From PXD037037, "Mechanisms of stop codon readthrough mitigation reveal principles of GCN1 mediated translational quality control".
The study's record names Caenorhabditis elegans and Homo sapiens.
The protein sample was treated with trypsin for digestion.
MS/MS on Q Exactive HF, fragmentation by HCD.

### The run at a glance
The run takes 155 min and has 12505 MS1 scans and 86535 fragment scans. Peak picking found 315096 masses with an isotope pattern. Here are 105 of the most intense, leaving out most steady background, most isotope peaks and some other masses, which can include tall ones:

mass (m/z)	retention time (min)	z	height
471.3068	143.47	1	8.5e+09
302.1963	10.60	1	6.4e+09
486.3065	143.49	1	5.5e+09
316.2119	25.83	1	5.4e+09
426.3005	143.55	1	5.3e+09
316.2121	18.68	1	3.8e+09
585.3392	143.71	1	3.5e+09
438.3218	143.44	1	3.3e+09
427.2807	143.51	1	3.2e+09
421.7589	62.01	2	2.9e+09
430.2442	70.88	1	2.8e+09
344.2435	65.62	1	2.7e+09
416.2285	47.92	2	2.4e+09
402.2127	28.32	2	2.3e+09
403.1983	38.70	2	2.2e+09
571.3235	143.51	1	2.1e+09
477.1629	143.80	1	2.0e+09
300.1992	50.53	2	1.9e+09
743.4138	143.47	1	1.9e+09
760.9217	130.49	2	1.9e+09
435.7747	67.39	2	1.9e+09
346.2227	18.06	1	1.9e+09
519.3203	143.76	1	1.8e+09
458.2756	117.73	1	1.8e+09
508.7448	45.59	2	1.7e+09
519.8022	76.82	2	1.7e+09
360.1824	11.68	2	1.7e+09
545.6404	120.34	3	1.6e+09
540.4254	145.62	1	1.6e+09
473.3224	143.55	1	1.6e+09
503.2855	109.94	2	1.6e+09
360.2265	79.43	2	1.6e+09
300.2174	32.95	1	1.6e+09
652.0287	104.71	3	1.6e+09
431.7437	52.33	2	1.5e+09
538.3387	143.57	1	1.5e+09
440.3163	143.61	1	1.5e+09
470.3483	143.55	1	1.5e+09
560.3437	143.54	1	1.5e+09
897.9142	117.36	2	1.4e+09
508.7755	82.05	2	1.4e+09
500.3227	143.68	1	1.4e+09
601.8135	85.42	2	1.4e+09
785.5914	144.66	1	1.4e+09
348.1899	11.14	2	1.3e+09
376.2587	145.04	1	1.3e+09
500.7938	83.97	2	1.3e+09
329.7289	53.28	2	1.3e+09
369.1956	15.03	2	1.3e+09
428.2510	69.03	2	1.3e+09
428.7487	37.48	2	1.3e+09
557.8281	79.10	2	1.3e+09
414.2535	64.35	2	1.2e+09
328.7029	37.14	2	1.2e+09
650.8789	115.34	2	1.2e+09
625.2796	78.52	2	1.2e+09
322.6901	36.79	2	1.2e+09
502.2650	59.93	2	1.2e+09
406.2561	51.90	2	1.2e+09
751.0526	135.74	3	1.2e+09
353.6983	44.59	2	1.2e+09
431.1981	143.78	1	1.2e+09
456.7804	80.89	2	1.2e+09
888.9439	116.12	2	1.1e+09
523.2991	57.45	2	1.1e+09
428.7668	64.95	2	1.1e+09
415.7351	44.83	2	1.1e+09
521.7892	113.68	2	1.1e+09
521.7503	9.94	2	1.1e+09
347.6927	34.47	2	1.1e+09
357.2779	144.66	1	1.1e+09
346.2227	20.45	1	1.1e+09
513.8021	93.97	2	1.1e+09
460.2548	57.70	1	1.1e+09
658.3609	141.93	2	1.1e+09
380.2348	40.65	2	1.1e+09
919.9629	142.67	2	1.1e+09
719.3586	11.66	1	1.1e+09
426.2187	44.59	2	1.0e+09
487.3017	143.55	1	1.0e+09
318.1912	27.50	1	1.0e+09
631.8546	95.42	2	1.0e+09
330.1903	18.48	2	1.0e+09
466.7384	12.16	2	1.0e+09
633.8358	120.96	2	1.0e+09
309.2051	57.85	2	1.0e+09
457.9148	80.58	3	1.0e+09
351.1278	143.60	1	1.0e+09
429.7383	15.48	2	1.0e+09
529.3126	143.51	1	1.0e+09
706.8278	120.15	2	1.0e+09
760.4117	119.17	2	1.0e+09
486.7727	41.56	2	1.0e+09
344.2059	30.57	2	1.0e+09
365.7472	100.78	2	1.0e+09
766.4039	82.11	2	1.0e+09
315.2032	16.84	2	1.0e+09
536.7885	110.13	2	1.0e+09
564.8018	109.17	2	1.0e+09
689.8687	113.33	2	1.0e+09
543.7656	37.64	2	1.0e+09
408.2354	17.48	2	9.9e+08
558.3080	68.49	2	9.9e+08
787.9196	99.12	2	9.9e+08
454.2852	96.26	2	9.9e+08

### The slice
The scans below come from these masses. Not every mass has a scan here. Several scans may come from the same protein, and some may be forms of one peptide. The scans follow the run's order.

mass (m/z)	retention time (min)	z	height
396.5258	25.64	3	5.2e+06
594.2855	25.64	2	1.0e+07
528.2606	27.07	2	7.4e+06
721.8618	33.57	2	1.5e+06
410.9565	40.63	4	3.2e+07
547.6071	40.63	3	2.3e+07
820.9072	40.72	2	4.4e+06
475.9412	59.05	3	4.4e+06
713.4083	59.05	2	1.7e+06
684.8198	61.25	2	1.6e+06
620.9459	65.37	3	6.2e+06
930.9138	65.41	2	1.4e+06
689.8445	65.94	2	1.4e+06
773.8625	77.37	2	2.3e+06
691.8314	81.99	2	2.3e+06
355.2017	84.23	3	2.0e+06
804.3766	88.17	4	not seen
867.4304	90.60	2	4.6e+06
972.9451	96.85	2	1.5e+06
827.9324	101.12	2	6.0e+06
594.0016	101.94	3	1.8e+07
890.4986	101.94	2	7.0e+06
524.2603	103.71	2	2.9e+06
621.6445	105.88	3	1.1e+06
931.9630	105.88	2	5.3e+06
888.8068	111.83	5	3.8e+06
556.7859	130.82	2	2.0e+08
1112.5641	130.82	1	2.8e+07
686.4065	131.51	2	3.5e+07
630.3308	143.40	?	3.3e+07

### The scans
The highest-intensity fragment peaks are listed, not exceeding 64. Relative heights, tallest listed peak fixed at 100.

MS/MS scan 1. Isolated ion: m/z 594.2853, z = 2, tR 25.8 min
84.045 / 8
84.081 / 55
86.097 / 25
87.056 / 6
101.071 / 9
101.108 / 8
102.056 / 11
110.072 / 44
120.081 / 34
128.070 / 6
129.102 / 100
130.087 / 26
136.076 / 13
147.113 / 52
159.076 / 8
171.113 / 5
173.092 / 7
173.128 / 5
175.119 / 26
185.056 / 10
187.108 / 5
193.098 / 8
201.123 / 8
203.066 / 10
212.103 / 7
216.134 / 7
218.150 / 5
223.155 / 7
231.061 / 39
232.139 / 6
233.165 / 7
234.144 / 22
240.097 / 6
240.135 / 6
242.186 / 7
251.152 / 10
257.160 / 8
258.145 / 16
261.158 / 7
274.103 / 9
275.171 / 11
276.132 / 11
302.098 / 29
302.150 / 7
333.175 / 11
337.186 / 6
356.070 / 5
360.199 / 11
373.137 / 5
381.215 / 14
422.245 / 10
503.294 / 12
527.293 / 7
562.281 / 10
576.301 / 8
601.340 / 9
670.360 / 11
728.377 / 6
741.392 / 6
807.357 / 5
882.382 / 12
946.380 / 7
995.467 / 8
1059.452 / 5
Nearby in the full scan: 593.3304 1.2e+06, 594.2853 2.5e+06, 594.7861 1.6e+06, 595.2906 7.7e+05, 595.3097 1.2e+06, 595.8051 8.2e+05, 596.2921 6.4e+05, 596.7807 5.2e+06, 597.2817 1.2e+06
Peaks accounted for:
* 84.08 = imm K-NH3
* 86.10 = imm L/I
* 101.11 = a1
* 120.08 = imm F
* 129.10 = y1-H2O
* 130.09 = y1-NH3
* 147.11 = y1
* 216.13 = y2-H2O
* 234.14 = y2
* 242.19 = b2
* 381.22 = y3
* 562.28 = parent-CH4SO²⁺
* 807.36 = b7
* 882.38 = y8-CH4SO
* 946.38 = y8
* 995.47 = y9-CH4SO
* 1059.45 = y9
Peptide call: KLTM[+15.9949]DSDFSK
Posterior probability: 99%
Protein: Acyl carrier protein (ndab-1, Q9U241)

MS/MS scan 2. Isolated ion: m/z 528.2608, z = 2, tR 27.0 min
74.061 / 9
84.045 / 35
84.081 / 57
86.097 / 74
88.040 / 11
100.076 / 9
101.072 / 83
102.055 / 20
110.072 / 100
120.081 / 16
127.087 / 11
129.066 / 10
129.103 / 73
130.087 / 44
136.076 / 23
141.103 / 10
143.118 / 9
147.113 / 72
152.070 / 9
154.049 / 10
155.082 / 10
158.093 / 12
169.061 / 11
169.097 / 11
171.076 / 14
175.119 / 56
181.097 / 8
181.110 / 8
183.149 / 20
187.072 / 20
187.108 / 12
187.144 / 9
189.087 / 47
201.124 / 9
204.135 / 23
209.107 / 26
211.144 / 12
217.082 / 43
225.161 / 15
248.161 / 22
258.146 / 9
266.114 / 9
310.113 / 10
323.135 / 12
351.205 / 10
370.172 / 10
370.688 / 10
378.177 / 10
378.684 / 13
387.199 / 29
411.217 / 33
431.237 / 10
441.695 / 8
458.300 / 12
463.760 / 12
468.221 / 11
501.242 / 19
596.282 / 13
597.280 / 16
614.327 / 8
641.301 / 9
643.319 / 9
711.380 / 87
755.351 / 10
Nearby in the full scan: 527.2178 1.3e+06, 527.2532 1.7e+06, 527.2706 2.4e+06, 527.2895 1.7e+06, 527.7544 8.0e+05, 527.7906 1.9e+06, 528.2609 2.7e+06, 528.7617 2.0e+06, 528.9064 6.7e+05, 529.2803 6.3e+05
Peaks accounted for:
* 84.05 = imm E-H2O
* 86.10 = imm L/I
* 88.04 = imm D
* 101.07 = imm Q
* 102.06 = imm E
* 158.09 = y1-NH3
* 175.12 = y1
* 189.09 = a2
* 217.08 = b2
* 370.17 = y3-NH3
* 387.20 = y3
* 411.22 = y7-H2O²⁺
* 501.24 = y4
* 614.33 = y5
* 711.38 = y6
Peptide call: SEQPINPDR
Posterior probability: 99%
Protein: Domain of unknown function DB domain-containing protein (CELE_F53F8.4, O62261)

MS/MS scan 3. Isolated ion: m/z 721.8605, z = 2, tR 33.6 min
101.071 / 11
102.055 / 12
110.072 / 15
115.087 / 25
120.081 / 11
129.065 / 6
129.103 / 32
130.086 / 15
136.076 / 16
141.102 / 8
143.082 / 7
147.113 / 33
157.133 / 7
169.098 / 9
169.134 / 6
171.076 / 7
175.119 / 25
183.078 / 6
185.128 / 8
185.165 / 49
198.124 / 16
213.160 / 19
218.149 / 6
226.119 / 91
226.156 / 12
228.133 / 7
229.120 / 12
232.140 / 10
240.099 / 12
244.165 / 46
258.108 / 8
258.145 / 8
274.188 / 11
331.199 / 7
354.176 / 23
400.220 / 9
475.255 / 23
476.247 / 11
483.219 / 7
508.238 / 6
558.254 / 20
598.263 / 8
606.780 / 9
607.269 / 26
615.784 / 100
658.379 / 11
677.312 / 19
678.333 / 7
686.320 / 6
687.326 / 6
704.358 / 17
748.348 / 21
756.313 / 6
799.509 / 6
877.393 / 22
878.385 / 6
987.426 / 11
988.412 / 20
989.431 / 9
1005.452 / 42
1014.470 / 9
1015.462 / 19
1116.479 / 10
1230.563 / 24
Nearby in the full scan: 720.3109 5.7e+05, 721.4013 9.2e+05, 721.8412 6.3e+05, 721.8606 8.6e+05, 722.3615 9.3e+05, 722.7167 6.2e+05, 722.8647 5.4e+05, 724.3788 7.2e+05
Peaks accounted for:
* 101.07 = imm Q
* 102.06 = imm E
* 129.10 = y1-H2O
* 130.09 = y1-NH3
* 147.11 = y1
* 185.17 = a2
* 198.12 = PQ-CO internal
* 213.16 = b2
* 226.12 = PQ internal
* 226.16 = y2-H2O
* 240.10 = QE-H2O internal
* 244.17 = y2
* 258.11 = QE internal
* 331.20 = y3
* 354.18 = PQQ internal
* 475.26 = y5
* 483.22 = PQQE internal
* 558.25 = y11-H2O²⁺
* 606.78 = y12-H2O²⁺
* 607.27 = y12-NH3²⁺
* 615.78 = y12²⁺
* 677.31 = y7
* 748.35 = y8
* 877.39 = y9
* 1005.45 = y10
* 1116.48 = y11-NH3
* 1230.56 = y12
Peptide call: VLPQQEASDSGSPK
Posterior probability: 99%
Protein: Moesin/ezrin/radixin homolog 1 (frm-1, G5EEG8)

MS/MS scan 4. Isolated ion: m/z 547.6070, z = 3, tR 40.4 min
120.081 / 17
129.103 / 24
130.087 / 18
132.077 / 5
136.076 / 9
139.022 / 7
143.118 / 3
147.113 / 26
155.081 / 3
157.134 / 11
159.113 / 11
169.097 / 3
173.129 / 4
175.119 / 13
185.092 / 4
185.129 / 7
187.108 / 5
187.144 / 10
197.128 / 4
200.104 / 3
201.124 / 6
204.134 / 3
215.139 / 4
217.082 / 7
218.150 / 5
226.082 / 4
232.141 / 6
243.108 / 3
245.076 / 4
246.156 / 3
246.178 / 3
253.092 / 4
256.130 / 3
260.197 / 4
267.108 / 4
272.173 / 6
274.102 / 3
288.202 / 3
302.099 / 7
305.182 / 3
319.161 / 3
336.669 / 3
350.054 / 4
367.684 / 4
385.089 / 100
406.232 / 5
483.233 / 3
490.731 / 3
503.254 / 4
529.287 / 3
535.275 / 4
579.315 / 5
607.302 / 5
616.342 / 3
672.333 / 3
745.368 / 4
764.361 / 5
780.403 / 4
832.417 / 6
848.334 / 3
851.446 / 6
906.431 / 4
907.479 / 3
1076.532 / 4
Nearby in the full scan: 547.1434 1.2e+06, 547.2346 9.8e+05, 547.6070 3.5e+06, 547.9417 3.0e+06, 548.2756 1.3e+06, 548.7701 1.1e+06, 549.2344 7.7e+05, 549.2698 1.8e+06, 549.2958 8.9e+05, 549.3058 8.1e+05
Peaks accounted for:
* 120.08 = imm F
* 129.10 = y1-H2O
* 130.09 = y1-NH3
* 147.11 = y1
* 157.13 = a2
* 185.13 = b2
* 201.12 = y2-NH3
* 218.15 = y2
* 305.18 = y3
* 336.67 = y6²⁺
* 406.23 = y4
* 535.28 = y5
* 607.30 = y11²⁺
* 672.33 = y6
* 764.36 = y14²⁺
* 906.43 = y8
* 1076.53 = y10
Peptide call: IAQDHGISFHETSAK
Posterior probability: 99%
Protein: Ras-related protein Rab-10 (rab-10, Q94148)

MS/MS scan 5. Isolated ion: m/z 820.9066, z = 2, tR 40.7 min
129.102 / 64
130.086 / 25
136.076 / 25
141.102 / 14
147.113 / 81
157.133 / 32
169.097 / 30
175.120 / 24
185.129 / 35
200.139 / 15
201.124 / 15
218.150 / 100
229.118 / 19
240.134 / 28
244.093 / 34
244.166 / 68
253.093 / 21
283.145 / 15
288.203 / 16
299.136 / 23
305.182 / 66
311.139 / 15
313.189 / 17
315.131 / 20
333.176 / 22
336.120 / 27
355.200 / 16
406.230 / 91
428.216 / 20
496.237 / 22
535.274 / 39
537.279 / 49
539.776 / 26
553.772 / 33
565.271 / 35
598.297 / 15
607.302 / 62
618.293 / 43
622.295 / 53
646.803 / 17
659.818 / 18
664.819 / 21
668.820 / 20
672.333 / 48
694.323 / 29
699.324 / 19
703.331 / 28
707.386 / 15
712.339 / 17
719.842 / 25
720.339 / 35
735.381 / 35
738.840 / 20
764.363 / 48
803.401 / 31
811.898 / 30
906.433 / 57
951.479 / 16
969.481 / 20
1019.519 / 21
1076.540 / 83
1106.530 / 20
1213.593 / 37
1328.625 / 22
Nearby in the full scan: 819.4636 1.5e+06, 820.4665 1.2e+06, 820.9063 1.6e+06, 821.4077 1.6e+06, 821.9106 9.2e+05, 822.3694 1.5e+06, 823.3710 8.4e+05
The same neutral mass as scan 4, in a different charge state and at about the same time. Recurring here: scan 4's y3, y4, y5, y6, y8, y10, y11²⁺ and y14²⁺.
Peaks accounted for:
* 129.10 = y1-H2O
* 130.09 = y1-NH3
* 147.11 = y1
* 157.13 = a2
* 185.13 = b2
* 200.14 = y2-H2O
* 201.12 = y2-NH3
* 218.15 = y2
* 244.09 = QD internal
* 253.09 = DH internal
* 305.18 = y3
* 313.19 = b3
* 315.13 = AQD internal
* 406.23 = y4
* 428.22 = b4
* 535.27 = y5
* 537.28 = a5
* 553.77 = b10²⁺
* 565.27 = b5
* 598.30 = y11-H2O²⁺
* 607.30 = y11²⁺
* 618.29 = b11²⁺
* 622.30 = b6
* 659.82 = b12-H2O²⁺
* 664.82 = y12²⁺
* 668.82 = b12²⁺
* 672.33 = y6
* 703.33 = b13-H2O²⁺
* 707.39 = a7
* 712.34 = b13²⁺
* 719.84 = y13-H2O²⁺
* 720.34 = y13-NH3²⁺
* 735.38 = b7
* 738.84 = b14-H2O²⁺
* 764.36 = y14²⁺
* 811.90 = parent-H2O²⁺
* 906.43 = y8
* 951.48 = b9-H2O
* 969.48 = b9
* 1019.52 = y9
* 1076.54 = y10
* 1106.53 = b10
* 1213.59 = y11
* 1328.63 = y12
Peptide call: IAQDHGISFHETSAK
Posterior probability: 99%
Protein: Ras-related protein Rab-10 (rab-10, Q94148)

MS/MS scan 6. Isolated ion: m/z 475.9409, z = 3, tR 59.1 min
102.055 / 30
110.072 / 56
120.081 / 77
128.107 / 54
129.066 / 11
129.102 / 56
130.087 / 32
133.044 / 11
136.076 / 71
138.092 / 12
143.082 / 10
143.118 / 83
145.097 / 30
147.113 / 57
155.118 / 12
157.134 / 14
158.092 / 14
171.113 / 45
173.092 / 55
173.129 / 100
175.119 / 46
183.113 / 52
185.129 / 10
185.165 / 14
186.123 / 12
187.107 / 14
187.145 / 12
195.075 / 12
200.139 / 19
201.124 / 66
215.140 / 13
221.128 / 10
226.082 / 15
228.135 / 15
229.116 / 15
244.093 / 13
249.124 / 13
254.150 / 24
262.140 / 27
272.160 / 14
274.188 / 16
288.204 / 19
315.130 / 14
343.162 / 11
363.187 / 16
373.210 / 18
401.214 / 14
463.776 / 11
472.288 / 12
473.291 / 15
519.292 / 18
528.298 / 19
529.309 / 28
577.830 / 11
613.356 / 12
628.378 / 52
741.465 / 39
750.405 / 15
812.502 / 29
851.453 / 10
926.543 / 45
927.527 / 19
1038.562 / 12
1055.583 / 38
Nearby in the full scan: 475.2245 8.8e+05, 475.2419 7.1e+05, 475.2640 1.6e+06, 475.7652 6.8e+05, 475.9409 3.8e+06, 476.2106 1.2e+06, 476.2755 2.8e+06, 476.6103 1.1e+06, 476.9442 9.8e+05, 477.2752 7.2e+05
Peaks accounted for:
* 102.06 = imm E
* 129.10 = y1-H2O
* 130.09 = y1-NH3
* 147.11 = y1
* 173.13 = a2
* 183.11 = b2-H2O
* 187.11 = y3²⁺
* 201.12 = b2
* 254.15 = b3-H2O
* 272.16 = b3
* 315.13 = ENA internal
* 343.16 = VEN internal
* 373.21 = y3
* 463.78 = y8²⁺
* 519.29 = y9-H2O²⁺
* 528.30 = y9²⁺
* 529.31 = y4
* 577.83 = y10²⁺
* 613.36 = y11²⁺
* 628.38 = y5
* 741.47 = y6
* 812.50 = y7
* 926.54 = y8
* 1038.56 = y9-NH3
* 1055.58 = y9
Peptide call: VTAVENAIVRPEK
Posterior probability: 99%
Protein: Mitochondrial inner membrane protease subunit 2 (immp-2, Q9N371)

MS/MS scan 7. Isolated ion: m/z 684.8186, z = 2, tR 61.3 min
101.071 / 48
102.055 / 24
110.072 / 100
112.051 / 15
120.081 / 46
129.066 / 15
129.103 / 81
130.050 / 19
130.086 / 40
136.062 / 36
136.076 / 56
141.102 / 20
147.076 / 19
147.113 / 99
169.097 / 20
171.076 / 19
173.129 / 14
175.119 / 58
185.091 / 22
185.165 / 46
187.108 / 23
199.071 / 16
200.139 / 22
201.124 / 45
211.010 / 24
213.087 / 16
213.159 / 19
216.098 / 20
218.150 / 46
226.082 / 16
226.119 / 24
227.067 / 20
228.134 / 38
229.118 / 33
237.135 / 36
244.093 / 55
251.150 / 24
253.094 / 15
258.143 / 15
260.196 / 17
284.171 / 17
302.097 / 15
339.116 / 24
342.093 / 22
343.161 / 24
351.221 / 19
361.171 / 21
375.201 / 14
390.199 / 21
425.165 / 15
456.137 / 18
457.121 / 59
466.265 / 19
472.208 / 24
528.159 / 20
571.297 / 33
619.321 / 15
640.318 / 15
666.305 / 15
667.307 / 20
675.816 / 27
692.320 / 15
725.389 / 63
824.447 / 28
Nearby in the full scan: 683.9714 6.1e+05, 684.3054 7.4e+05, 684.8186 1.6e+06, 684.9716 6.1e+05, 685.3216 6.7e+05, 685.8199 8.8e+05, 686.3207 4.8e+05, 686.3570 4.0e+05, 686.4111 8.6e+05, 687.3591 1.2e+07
Peaks accounted for:
* 101.07 = a1
* 120.08 = imm F
* 129.10 = y1-H2O
* 130.09 = y1-NH3
* 147.11 = y1
* 200.14 = y2-H2O
* 201.12 = y2-NH3
* 216.10 = a2
* 218.15 = y2
* 226.08 = b2-H2O
* 227.07 = b2-NH3
* 244.09 = b2
* 258.14 = AVS internal
* 302.10 = DDA internal
* 342.09 = b3-NH3
* 361.17 = STAT internal
* 456.14 = b4-H2O
* 457.12 = b4-NH3
* 466.27 = y4
* 528.16 = b5-NH3
* 675.82 = parent-H2O²⁺
* 725.39 = y7
* 824.45 = y8
Peptide call: QDDDAVSTATFAK
Posterior probability: 99%
Protein: Moesin/ezrin/radixin homolog 1 (frm-1, G5EEG8)

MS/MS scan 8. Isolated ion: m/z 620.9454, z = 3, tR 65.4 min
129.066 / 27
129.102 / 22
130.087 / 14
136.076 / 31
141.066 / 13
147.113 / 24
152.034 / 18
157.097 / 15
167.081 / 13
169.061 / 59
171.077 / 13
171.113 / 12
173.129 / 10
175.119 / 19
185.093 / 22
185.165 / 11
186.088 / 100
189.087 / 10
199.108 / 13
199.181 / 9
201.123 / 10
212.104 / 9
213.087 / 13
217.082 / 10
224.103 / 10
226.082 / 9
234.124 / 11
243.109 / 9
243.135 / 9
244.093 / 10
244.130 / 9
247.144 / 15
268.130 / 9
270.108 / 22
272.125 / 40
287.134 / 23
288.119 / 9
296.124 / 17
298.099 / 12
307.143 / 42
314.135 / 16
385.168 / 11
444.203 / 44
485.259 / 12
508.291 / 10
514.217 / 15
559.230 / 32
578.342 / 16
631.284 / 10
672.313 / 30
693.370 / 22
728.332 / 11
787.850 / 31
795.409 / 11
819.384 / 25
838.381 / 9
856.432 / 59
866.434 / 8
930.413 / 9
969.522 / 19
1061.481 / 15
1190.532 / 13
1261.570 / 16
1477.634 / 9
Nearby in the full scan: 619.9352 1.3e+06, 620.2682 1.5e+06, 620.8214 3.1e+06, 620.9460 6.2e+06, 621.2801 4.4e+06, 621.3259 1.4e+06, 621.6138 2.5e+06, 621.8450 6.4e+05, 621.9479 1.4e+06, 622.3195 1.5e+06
Peaks accounted for:
* 129.10 = y1-H2O
* 130.09 = y1-NH3
* 147.11 = y1
* 157.10 = PS-CO internal
* 167.08 = PS-H2O internal
* 169.06 = b2-NH3
* 171.11 = TP-CO internal
* 185.09 = PS internal
* 186.09 = b2
* 189.09 = SE-CO internal
* 199.11 = TP internal
* 217.08 = SE internal
* 226.08 = EN-H2O internal
* 243.11 = NQ internal
* 244.09 = EN internal
* 270.11 = b3-NH3
* 287.13 = b3
* 288.12 = SEA internal
* 296.12 = PSE-H2O internal
* 298.10 = HC[+57.0215] internal
* 307.14 = y2
* 314.14 = PSE internal
* 444.20 = y3
* 514.22 = PSEAE internal
* 559.23 = y4
* 631.28 = y10²⁺
* 672.31 = y5
* 787.85 = y13²⁺
* 819.38 = y6
* 838.38 = y14²⁺
* 930.41 = y7-NH3
* 1061.48 = y8
* 1190.53 = y9
* 1261.57 = y10
* 1477.63 = y12
Peptide call: GQTPSEAENQFLDHC[+57.0215]K
Posterior probability: 99%
Protein: Moesin/ezrin/radixin homolog 1 (frm-1, G5EEG8)
Looks chimeric with: GDVIYDQFRK, 2+, precursor 620.82. Ions: b3 272.13, y4 578.34, y5 693.37, y6 856.43, y7 969.52

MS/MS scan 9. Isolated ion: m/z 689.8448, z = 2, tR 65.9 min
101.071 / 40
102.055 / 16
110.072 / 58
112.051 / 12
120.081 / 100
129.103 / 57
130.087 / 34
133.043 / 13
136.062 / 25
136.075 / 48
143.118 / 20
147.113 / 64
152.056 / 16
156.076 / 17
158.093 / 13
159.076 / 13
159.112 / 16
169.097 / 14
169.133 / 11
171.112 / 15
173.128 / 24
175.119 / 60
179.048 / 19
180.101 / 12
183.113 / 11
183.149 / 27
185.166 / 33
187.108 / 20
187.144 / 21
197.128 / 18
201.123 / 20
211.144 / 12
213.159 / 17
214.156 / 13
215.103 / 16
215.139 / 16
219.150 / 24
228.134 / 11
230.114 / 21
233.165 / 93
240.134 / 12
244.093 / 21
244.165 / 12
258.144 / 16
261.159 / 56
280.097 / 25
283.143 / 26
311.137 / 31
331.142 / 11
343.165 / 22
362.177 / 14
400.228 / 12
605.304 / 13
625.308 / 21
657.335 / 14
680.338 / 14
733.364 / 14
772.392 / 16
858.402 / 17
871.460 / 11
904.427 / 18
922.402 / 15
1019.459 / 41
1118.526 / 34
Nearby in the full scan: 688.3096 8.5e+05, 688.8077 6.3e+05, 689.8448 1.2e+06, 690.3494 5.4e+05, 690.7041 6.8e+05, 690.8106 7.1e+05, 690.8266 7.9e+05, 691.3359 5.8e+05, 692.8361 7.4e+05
Peaks accounted for:
* 101.07 = imm Q
* 120.08 = imm F
* 129.10 = y1-H2O
* 130.09 = y1-NH3
* 133.04 = imm C(cam)
* 147.11 = y1
* 233.17 = a2
* 261.16 = b2
* 605.30 = y5
* 733.36 = y6
* 904.43 = y8
* 1019.46 = y9
* 1118.53 = y10
Peptide call: IFVDGNQC[+57.0215]GQIK
Posterior probability: 99%
Protein: Dynein axonemal light chain 1 (ccep-97, O16366)

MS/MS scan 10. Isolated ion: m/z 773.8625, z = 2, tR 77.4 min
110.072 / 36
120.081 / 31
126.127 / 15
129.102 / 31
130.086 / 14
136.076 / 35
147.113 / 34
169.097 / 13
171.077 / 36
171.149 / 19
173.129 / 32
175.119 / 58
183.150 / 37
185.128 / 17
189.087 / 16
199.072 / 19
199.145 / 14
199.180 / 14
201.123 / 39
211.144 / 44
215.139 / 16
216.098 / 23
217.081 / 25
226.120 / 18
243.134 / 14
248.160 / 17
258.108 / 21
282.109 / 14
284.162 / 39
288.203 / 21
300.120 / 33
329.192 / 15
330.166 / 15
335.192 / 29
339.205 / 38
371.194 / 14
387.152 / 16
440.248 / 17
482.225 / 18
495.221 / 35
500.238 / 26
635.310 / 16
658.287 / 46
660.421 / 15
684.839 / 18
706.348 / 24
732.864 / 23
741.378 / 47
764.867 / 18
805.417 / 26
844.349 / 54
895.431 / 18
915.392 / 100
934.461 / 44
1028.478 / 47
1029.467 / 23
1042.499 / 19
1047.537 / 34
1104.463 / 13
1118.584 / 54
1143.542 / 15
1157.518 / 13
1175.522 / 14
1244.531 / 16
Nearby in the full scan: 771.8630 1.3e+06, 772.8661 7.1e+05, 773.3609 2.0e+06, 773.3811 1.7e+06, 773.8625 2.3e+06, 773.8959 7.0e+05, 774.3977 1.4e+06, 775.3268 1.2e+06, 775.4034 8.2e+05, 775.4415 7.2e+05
Peaks accounted for: no ion series assigned
Peptide call: none found

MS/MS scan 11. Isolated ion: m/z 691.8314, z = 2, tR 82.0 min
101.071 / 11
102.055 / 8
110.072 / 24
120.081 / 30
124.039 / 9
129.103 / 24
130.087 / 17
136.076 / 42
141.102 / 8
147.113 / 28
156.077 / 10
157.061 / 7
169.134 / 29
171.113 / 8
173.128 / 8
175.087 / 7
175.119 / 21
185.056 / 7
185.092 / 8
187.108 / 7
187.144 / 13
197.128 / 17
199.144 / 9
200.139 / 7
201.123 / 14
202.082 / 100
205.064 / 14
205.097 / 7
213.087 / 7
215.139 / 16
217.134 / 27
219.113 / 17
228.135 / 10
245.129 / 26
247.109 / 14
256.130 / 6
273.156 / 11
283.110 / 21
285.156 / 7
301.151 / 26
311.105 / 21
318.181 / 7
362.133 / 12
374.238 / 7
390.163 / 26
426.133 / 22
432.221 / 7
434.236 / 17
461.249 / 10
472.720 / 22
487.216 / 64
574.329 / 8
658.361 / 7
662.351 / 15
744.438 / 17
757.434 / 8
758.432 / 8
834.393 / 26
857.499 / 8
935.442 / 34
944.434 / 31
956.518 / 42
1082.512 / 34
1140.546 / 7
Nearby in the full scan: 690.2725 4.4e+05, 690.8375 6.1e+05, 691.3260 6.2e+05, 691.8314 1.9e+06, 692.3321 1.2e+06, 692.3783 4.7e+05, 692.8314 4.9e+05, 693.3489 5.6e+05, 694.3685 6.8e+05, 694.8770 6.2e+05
Peaks accounted for:
* 120.08 = imm F
* 175.12 = y1
* 185.06 = b2-NH3
* 202.08 = b2
* 273.16 = a3
* 301.15 = b3
* 434.24 = y4
* 662.35 = y6
* 834.39 = b8
* 935.44 = y9
* 1082.51 = y10
Peptide call: SNVFTGDLDTTGR
Posterior probability: 99%
Protein: Moesin/ezrin/radixin homolog 1 (frm-1, G5EEG8)

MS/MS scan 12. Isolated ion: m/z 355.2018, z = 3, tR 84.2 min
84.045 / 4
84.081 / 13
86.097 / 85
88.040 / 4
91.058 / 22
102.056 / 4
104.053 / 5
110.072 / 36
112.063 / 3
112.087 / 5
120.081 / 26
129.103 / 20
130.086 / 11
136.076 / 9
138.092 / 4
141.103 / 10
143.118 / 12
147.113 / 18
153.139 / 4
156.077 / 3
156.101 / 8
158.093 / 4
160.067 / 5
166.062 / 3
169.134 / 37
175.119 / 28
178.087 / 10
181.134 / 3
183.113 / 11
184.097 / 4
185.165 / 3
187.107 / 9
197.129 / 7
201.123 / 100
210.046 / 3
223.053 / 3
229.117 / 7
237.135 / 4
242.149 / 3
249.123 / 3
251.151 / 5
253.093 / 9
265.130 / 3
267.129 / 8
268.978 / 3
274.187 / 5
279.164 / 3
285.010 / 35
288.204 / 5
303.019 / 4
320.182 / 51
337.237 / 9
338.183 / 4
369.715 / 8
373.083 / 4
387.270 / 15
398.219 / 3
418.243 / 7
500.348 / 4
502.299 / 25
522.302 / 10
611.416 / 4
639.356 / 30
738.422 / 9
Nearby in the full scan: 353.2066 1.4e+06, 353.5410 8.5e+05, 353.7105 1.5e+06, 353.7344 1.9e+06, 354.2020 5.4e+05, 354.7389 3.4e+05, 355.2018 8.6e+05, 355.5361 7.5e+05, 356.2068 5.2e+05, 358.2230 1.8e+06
Peaks accounted for:
* 86.10 = imm L/I
* 88.04 = a1
* 110.07 = imm H
* 112.09 = imm R-NH3
* 158.09 = y1-NH3
* 169.13 = PV-CO internal
* 175.12 = y1
* 197.13 = PV internal
* 201.12 = a2
* 229.12 = b2
* 237.14 = VH internal
* 253.09 = HD internal
* 274.19 = y2
* 279.16 = y7³⁺
* 320.18 = y5²⁺
* 369.72 = y6²⁺
* 387.27 = y3
* 418.24 = y7²⁺
* 502.30 = y4
* 639.36 = y5
* 738.42 = y6
Peptide call: DLPVHDLVR
Posterior probability: 99%
Protein: ShKT domain-containing protein (C15F1.1, A0A2C9C2Z6)

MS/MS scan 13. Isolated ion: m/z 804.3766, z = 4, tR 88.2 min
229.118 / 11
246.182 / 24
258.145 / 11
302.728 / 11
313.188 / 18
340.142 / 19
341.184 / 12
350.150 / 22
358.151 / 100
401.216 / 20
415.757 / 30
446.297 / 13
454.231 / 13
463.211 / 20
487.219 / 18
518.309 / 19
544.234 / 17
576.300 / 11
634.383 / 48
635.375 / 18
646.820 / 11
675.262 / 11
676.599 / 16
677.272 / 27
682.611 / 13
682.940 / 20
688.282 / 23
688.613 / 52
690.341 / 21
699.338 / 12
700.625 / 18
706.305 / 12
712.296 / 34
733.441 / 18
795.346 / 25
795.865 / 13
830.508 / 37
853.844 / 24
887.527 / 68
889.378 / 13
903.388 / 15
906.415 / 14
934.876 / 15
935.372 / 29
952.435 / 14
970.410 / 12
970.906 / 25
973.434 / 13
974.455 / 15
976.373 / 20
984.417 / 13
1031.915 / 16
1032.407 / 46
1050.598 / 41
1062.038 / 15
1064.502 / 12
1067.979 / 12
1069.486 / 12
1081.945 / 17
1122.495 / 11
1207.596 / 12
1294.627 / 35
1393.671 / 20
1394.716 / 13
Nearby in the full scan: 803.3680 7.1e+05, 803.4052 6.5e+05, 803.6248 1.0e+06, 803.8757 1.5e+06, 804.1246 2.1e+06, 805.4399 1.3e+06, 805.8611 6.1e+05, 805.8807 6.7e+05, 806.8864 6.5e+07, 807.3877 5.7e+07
Peaks accounted for:
* 246.18 = y2
* 340.14 = b3-H2O
* 341.18 = GPVS internal
* 358.15 = b3
* 415.76 = y8²⁺
* 446.30 = y4
* 544.23 = b4
* 634.38 = y6
* 675.26 = b5
* 688.28 = b17³⁺
* 688.61 = b17³⁺ 13C
* 733.44 = y7
* 830.51 = y8
* 887.53 = y9
* 976.37 = b8
* 1031.92 = b17²⁺
* 1050.60 = y10
Peptide call: GHYWMEGDNPEHRHDSNVYGPVSTSLVK selected as M+3
Posterior probability: 50%
Close rivals: GHYWMEGDNPEHRHDSN[+0.9840]VYGPVSTSLVK selected as M+2, 35%; something unlisted, 15%
A deamidated peptide is hard to tell from a heavier isotope of the unmodified one.
Protein: Mitochondrial inner membrane protease subunit 2 (immp-2, Q9N371)

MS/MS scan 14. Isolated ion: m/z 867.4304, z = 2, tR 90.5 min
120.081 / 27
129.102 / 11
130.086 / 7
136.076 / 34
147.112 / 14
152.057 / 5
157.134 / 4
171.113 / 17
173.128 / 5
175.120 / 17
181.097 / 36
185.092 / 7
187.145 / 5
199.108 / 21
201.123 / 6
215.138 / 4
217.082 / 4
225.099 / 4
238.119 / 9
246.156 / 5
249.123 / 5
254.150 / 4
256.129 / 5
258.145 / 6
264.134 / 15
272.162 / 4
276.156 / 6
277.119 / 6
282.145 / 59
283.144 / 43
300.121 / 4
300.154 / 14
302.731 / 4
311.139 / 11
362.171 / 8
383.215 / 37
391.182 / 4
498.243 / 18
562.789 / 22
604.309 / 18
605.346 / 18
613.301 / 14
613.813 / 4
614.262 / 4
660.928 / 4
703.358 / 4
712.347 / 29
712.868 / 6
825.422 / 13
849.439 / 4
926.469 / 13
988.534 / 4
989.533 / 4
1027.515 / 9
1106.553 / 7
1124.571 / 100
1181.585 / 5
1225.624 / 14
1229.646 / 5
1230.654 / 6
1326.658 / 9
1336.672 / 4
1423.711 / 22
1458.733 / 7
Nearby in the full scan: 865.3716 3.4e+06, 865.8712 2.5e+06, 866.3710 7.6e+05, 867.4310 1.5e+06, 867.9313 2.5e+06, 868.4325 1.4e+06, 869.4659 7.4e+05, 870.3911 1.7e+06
Peaks accounted for:
* 120.08 = imm F
* 136.08 = imm Y
* 171.11 = PT-CO internal
* 175.12 = y1
* 181.10 = PT-H2O internal
* 187.15 = TI-CO internal
* 199.11 = PT internal
* 215.14 = TI internal
* 246.16 = y2
* 282.15 = PTT-H2O internal
* 283.14 = a2
* 300.15 = PTT internal
* 311.14 = b2
* 362.17 = YPT internal
* 383.22 = y3
* 498.24 = y4
* 562.79 = y10²⁺
* 604.31 = y11-H2O²⁺
* 703.36 = y13-H2O²⁺
* 825.42 = y7
* 926.47 = y8
* 1027.52 = y9
* 1106.55 = y10-H2O
* 1124.57 = y10
* 1225.62 = y11
* 1326.66 = y12
* 1423.71 = y13
Peptide call: FYPTTPTTIVDDHAR
Posterior probability: 99%
Protein: Moesin/ezrin/radixin homolog 1 (frm-1, G5EEG8)

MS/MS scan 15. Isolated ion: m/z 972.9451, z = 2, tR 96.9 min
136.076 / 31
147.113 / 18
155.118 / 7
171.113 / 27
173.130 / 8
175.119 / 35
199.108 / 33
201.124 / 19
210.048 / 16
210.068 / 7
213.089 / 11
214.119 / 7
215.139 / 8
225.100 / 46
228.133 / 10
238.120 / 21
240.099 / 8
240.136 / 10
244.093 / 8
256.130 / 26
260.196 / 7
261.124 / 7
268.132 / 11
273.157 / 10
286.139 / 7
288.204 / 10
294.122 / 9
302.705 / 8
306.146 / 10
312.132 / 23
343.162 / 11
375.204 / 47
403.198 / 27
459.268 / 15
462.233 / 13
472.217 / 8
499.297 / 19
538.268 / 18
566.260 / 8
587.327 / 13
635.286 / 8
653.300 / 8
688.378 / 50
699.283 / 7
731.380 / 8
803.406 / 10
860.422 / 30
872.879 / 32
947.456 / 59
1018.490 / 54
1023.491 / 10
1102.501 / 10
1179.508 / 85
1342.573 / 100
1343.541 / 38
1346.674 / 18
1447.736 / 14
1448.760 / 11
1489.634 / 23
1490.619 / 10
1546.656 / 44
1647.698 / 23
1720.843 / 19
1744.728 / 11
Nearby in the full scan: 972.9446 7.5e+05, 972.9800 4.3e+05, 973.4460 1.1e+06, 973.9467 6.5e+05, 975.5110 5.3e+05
Peaks accounted for: no ion series assigned
Peptide call: no reliable match

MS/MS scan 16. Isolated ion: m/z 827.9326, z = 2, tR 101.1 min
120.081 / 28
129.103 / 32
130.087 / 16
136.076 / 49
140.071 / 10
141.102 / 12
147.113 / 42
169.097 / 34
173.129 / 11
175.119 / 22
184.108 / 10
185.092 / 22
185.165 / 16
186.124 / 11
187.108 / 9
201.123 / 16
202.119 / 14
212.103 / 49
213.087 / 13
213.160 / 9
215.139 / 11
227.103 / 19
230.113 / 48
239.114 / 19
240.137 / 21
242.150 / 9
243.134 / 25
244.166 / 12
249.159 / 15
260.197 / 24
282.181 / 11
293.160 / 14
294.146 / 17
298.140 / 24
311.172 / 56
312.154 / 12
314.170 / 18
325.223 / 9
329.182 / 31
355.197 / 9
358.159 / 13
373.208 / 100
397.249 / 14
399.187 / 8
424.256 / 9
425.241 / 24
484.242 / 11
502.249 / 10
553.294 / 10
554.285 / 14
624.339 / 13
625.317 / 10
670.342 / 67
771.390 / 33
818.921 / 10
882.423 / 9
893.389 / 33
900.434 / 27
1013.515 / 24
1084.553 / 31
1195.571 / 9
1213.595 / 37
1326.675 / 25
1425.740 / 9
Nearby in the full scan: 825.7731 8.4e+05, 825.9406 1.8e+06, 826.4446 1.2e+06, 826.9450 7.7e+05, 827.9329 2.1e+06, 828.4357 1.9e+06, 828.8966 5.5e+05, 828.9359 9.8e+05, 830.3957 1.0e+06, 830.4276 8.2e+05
Peaks accounted for:
* 129.10 = y1-H2O
* 130.09 = y1-NH3
* 141.10 = PA-CO internal
* 147.11 = y1
* 169.10 = PA internal
* 173.13 = TV-CO internal
* 185.17 = VI-CO internal
* 201.12 = TV internal
* 202.12 = a2
* 212.10 = b2-H2O
* 213.09 = b2-NH3
* 213.16 = VI internal
* 215.14 = IE-CO internal
* 227.10 = EP internal
* 230.11 = b2
* 243.13 = IE internal
* 298.14 = PAE internal
* 311.17 = b3-H2O
* 312.15 = b3-NH3
* 314.17 = IEA internal
* 329.18 = b3
* 355.20 = y3-H2O
* 373.21 = y3
* 399.19 = ETPA internal
* 424.26 = b4-H2O
* 425.24 = b4-NH3
* 484.24 = y4-H2O
* 502.25 = y4
* 553.29 = b5-H2O
* 554.29 = b5-NH3
* 624.34 = b6-H2O
* 625.32 = b6-NH3
* 670.34 = y6
* 771.39 = y7
* 818.92 = parent-H2O²⁺
* 882.42 = y8-H2O
* 900.43 = y8
* 1013.52 = y9
* 1084.55 = y10
* 1213.60 = y11
* 1326.68 = y12
* 1425.74 = y13
Peptide call: QTVIEAIETPAEPEK
Posterior probability: 99%
Protein: Moesin/ezrin/radixin homolog 1 (frm-1, G5EEG8)

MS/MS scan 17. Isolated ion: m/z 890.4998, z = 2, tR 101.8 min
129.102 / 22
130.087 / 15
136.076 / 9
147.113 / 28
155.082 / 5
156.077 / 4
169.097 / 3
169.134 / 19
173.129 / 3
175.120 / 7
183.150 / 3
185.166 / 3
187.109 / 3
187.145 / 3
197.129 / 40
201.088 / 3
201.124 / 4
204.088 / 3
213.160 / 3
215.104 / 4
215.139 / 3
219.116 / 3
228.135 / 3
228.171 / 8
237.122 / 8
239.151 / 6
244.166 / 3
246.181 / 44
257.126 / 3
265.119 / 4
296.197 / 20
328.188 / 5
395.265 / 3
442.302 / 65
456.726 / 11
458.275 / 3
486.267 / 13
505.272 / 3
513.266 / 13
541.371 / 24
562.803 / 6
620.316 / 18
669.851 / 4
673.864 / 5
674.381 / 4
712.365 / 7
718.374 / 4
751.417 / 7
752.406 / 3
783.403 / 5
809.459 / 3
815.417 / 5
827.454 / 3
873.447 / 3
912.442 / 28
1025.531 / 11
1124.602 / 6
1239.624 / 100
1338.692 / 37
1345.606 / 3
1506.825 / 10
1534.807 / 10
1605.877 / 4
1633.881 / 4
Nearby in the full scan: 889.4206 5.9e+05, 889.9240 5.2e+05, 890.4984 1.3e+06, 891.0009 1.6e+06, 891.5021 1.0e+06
Peaks accounted for:
* 129.10 = y1-H2O
* 130.09 = y1-NH3
* 147.11 = y1
* 169.13 = VP-CO internal
* 185.17 = IV-CO internal
* 187.11 = VD-CO internal
* 197.13 = VP internal
* 201.09 = EA internal
* 213.16 = IV internal
* 215.10 = VD internal
* 228.17 = y2-H2O
* 239.15 = b2-NH3
* 246.18 = y2
* 296.20 = VPV internal
* 328.19 = IVD internal
* 395.27 = VPVV internal
* 442.30 = y4
* 456.73 = b8²⁺
* 458.28 = a4
* 486.27 = b4
* 513.27 = b9²⁺
* 541.37 = y5
* 562.80 = b10²⁺
* 620.32 = b11²⁺
* 669.85 = b12²⁺
* 712.37 = b6
* 718.37 = b13²⁺
* 783.40 = b7
* 912.44 = b8
* 1025.53 = b9
* 1124.60 = b10
* 1239.62 = b11
* 1338.69 = b12
* 1506.83 = a14
* 1534.81 = b14
* 1605.88 = a15
* 1633.88 = b15
Peptide call: VRTEPEAEIVDVPVVK
Posterior probability: 99%
Protein: Moesin/ezrin/radixin homolog 1 (frm-1, G5EEG8)

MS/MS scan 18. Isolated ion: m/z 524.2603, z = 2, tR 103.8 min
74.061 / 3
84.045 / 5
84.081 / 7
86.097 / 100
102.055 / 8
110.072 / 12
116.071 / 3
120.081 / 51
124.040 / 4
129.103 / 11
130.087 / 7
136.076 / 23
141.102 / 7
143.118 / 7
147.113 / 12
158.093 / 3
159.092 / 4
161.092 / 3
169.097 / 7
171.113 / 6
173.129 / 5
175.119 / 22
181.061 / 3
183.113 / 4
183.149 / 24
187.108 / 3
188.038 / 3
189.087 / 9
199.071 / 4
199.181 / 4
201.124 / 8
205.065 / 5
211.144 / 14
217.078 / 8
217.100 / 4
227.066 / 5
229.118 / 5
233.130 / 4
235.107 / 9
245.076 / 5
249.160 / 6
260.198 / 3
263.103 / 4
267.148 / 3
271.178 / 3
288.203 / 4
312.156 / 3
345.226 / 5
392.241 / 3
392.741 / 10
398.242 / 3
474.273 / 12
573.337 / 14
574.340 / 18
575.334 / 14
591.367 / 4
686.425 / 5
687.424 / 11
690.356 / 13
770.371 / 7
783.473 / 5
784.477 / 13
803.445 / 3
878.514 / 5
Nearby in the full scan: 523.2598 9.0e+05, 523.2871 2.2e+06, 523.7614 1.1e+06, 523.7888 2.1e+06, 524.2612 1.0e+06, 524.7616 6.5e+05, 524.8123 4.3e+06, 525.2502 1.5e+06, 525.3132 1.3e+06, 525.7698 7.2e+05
Peaks accounted for:
* 74.06 = imm T
* 84.05 = imm E-H2O
* 86.10 = imm L/I
* 102.06 = a1
* 158.09 = y1-NH3
* 159.09 = imm W
* 175.12 = y1
* 217.08 = a2
* 227.07 = b2-H2O
* 245.08 = b2
* 271.18 = y2-NH3
* 288.20 = y2
* 474.27 = y3
* 575.33 = y4
* 690.36 = y5
* 803.45 = y6
Peptide call: EDIDTWLR
Posterior probability: 99%
Protein: DNA replication complex GINS protein PSF3 (psf-3, Q9BL54)

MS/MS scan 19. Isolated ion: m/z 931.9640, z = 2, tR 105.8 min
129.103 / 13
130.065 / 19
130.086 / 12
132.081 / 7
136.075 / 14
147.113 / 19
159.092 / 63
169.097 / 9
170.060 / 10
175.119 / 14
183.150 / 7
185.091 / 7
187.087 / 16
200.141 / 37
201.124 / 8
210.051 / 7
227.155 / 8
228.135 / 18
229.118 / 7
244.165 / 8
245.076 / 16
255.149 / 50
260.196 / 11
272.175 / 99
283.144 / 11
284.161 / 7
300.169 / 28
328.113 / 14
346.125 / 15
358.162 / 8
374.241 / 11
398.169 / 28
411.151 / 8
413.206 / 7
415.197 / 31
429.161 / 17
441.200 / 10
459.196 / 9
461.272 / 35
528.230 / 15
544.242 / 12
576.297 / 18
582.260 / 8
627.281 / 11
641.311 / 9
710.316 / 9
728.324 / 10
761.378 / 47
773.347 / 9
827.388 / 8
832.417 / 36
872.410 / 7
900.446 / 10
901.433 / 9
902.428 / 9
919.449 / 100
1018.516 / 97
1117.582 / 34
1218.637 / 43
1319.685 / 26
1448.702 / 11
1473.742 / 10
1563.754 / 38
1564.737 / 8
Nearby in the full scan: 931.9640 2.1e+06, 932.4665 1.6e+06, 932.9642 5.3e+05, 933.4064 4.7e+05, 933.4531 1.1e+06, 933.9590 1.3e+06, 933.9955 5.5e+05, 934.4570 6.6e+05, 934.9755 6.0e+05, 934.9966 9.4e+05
Peaks accounted for:
* 129.10 = y1-H2O
* 130.09 = y1-NH3
* 147.11 = y1
* 159.09 = imm W
* 200.14 = NI-CO internal
* 201.12 = TV internal
* 228.14 = NI internal
* 229.12 = LD internal
* 245.08 = DE internal
* 260.20 = y2
* 272.18 = a2
* 300.17 = b2
* 328.11 = DET-H2O internal
* 346.13 = DET internal
* 358.16 = LDE internal
* 374.24 = y3
* 415.20 = b3
* 461.27 = y4
* 544.24 = b4
* 576.30 = y5
* 627.28 = b5-H2O
* 728.32 = b6-H2O
* 761.38 = y7
* 827.39 = b7-H2O
* 832.42 = y8
* 901.43 = y9-H2O
* 902.43 = y9-NH3
* 919.45 = y9
* 1018.52 = y10
* 1117.58 = y11
* 1218.64 = y12
* 1319.69 = y13
* 1448.70 = y14
* 1563.75 = y15
Peptide call: WLDETTVVSAGQDSNIK
Posterior probability: 99%
Protein: Anaphase-promoting complex subunit 4-like WD40 domain-containing protein (aipl-1, O17939)

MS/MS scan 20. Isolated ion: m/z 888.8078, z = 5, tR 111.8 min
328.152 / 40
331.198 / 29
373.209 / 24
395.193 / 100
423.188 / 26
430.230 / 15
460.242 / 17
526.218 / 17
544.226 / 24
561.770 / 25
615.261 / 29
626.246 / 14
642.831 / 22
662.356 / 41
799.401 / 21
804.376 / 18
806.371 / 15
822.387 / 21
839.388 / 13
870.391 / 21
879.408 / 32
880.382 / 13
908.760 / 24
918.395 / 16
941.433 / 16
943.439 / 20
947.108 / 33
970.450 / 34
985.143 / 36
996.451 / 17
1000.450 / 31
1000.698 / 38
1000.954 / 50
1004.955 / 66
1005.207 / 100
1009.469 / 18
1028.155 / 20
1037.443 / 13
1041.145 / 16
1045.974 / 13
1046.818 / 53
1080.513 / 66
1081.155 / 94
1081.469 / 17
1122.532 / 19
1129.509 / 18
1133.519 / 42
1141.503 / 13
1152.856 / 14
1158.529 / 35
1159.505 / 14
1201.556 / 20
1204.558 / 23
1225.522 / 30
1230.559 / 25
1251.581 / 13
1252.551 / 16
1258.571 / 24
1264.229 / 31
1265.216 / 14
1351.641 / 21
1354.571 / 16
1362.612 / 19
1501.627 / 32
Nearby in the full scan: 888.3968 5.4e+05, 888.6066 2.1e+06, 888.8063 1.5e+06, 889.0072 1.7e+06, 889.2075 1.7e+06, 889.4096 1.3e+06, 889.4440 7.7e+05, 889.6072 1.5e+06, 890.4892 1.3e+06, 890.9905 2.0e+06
Peaks accounted for:
* 328.15 = PET internal
* 331.20 = y3
* 395.19 = a4
* 423.19 = b4
* 544.23 = PETSE internal
* 561.77 = y10²⁺
* 615.26 = PETSEA internal
* 662.36 = y6
* 799.40 = y7
* 822.39 = y15²⁺
* 908.76 = y24³⁺
* 943.44 = y17²⁺
* 947.11 = y25³⁺
* 1000.95 = y18²⁺
* 1037.44 = b10
* 1046.82 = y28³⁺
* 1080.51 = y29³⁺
* 1122.53 = y10
* 1158.53 = y31³⁺
* 1201.56 = y32³⁺
* 1230.56 = y33³⁺
* 1251.58 = y11
* 1264.23 = y34³⁺
* 1362.61 = y24²⁺
Peptide call: TTGYPETSEAYTGELDTTDRIHDLEGTSFEHGEHPAYSPK selected as M+1
Posterior probability: 90%
Protein: Moesin/ezrin/radixin homolog 1 (frm-1, G5EEG8)

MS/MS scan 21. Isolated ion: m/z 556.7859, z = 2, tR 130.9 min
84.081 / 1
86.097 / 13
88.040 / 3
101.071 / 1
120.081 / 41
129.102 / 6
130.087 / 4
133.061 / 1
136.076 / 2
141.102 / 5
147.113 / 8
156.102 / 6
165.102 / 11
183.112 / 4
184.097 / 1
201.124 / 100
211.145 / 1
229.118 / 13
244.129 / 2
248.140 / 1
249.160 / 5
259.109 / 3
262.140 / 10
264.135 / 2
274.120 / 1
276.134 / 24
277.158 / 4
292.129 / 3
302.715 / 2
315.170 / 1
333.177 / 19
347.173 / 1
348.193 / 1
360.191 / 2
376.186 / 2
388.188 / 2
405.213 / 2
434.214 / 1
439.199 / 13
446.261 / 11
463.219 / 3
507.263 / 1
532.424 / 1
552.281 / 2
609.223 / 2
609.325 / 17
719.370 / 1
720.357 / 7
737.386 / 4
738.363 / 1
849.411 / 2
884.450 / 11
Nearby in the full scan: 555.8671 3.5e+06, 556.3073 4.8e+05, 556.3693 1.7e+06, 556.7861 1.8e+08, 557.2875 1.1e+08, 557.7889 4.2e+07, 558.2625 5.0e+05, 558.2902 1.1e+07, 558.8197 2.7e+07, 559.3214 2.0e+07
Peaks accounted for:
* 84.08 = imm K-NH3
* 86.10 = imm L/I
* 88.04 = a1
* 101.07 = imm Q
* 120.08 = imm F
* 129.10 = y1-H2O
* 130.09 = y1-NH3
* 136.08 = imm Y
* 147.11 = y1
* 201.12 = a2
* 229.12 = b2
* 244.13 = y2-H2O
* 248.14 = FQ-CO internal
* 262.14 = y2
* 264.14 = QY-CO internal
* 276.13 = FQ internal
* 292.13 = QY internal
* 315.17 = y3-H2O
* 333.18 = y3
* 348.19 = a3
* 360.19 = y6-H2O²⁺
* 376.19 = b3
* 405.21 = QYI internal
* 434.21 = y7-NH3²⁺
* 439.20 = FQY internal
* 446.26 = y4
* 463.22 = YIAD internal
* 552.28 = IFQY internal
* 609.33 = y5
* 719.37 = y6-H2O
* 720.36 = y6-NH3
* 737.39 = y6
* 884.45 = y7
Peptide call: DIFQYIADK
Posterior probability: 99%
Protein: Acyl carrier protein (ndab-1, Q9U241)

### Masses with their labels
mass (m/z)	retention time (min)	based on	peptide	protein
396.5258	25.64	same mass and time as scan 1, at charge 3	KLTM[+15.9949]DSDFSK	ndab-1
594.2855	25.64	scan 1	KLTM[+15.9949]DSDFSK	ndab-1
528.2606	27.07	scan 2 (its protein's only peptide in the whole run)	SEQPINPDR	Domain of unknown function DB domain-containing protein (O62261) (rests on one peptide)
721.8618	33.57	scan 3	VLPQQEASDSGSPK	frm-1
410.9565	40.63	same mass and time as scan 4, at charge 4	IAQDHGISFHETSAK	rab-10
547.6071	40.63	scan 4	IAQDHGISFHETSAK	rab-10
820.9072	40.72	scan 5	IAQDHGISFHETSAK	rab-10
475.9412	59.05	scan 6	VTAVENAIVRPEK	immp-2
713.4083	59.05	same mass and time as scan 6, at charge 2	VTAVENAIVRPEK	immp-2
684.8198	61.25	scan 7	QDDDAVSTATFAK	frm-1
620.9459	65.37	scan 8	GQTPSEAENQFLDHC[+57.0215]K	frm-1
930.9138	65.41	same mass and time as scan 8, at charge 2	GQTPSEAENQFLDHC[+57.0215]K	frm-1
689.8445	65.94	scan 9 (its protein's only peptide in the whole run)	IFVDGNQC[+57.0215]GQIK	ccep-97 (rests on one peptide)
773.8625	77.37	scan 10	not assigned	-
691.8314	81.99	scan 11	SNVFTGDLDTTGR	frm-1
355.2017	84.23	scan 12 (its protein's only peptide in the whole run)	DLPVHDLVR	C15F1.1 (rests on one peptide)
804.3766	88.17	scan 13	GHYWMEGDNPEHRHDSNVYGPVSTSLVK selected as M+3 (uncertain)	immp-2
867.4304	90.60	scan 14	FYPTTPTTIVDDHAR	frm-1
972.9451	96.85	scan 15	not assigned	-
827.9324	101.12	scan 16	QTVIEAIETPAEPEK	frm-1
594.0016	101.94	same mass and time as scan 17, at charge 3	VRTEPEAEIVDVPVVK	frm-1
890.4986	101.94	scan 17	VRTEPEAEIVDVPVVK	frm-1
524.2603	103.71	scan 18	EDIDTWLR	psf-3
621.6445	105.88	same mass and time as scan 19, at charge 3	WLDETTVVSAGQDSNIK	aipl-1
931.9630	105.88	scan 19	WLDETTVVSAGQDSNIK	aipl-1
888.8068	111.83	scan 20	TTGYPETSEAYTGELDTTDRIHDLEGTSFEHGEHPAYSPK selected as M+1	frm-1
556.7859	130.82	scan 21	DIFQYIADK	ndab-1
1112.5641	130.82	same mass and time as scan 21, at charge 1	DIFQYIADK	ndab-1
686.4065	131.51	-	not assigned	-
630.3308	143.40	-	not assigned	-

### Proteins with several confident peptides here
- Scans 1 and 21: 2 peptides of Acyl carrier protein (ndab-1, Q9U241). These scans cover residues 74-83 and 120-128 of its 133 residues.
- Scans 3, 7, 8, 11, 14, 16, 17 and 20: 8 peptides of Moesin/ezrin/radixin homolog 1 (frm-1, G5EEG8). These scans cover residues 104-118, 196-211, 403-415, 1044-1056, 1181-1196, 1264-1278, 1833-1872 and 3775-3788 of its 4648 residues.
- Scans 6 and 13: 2 peptides of Mitochondrial inner membrane protease subunit 2 (immp-2, Q9N371). These scans cover residues 84-96 and 107-134 of its 152 residues.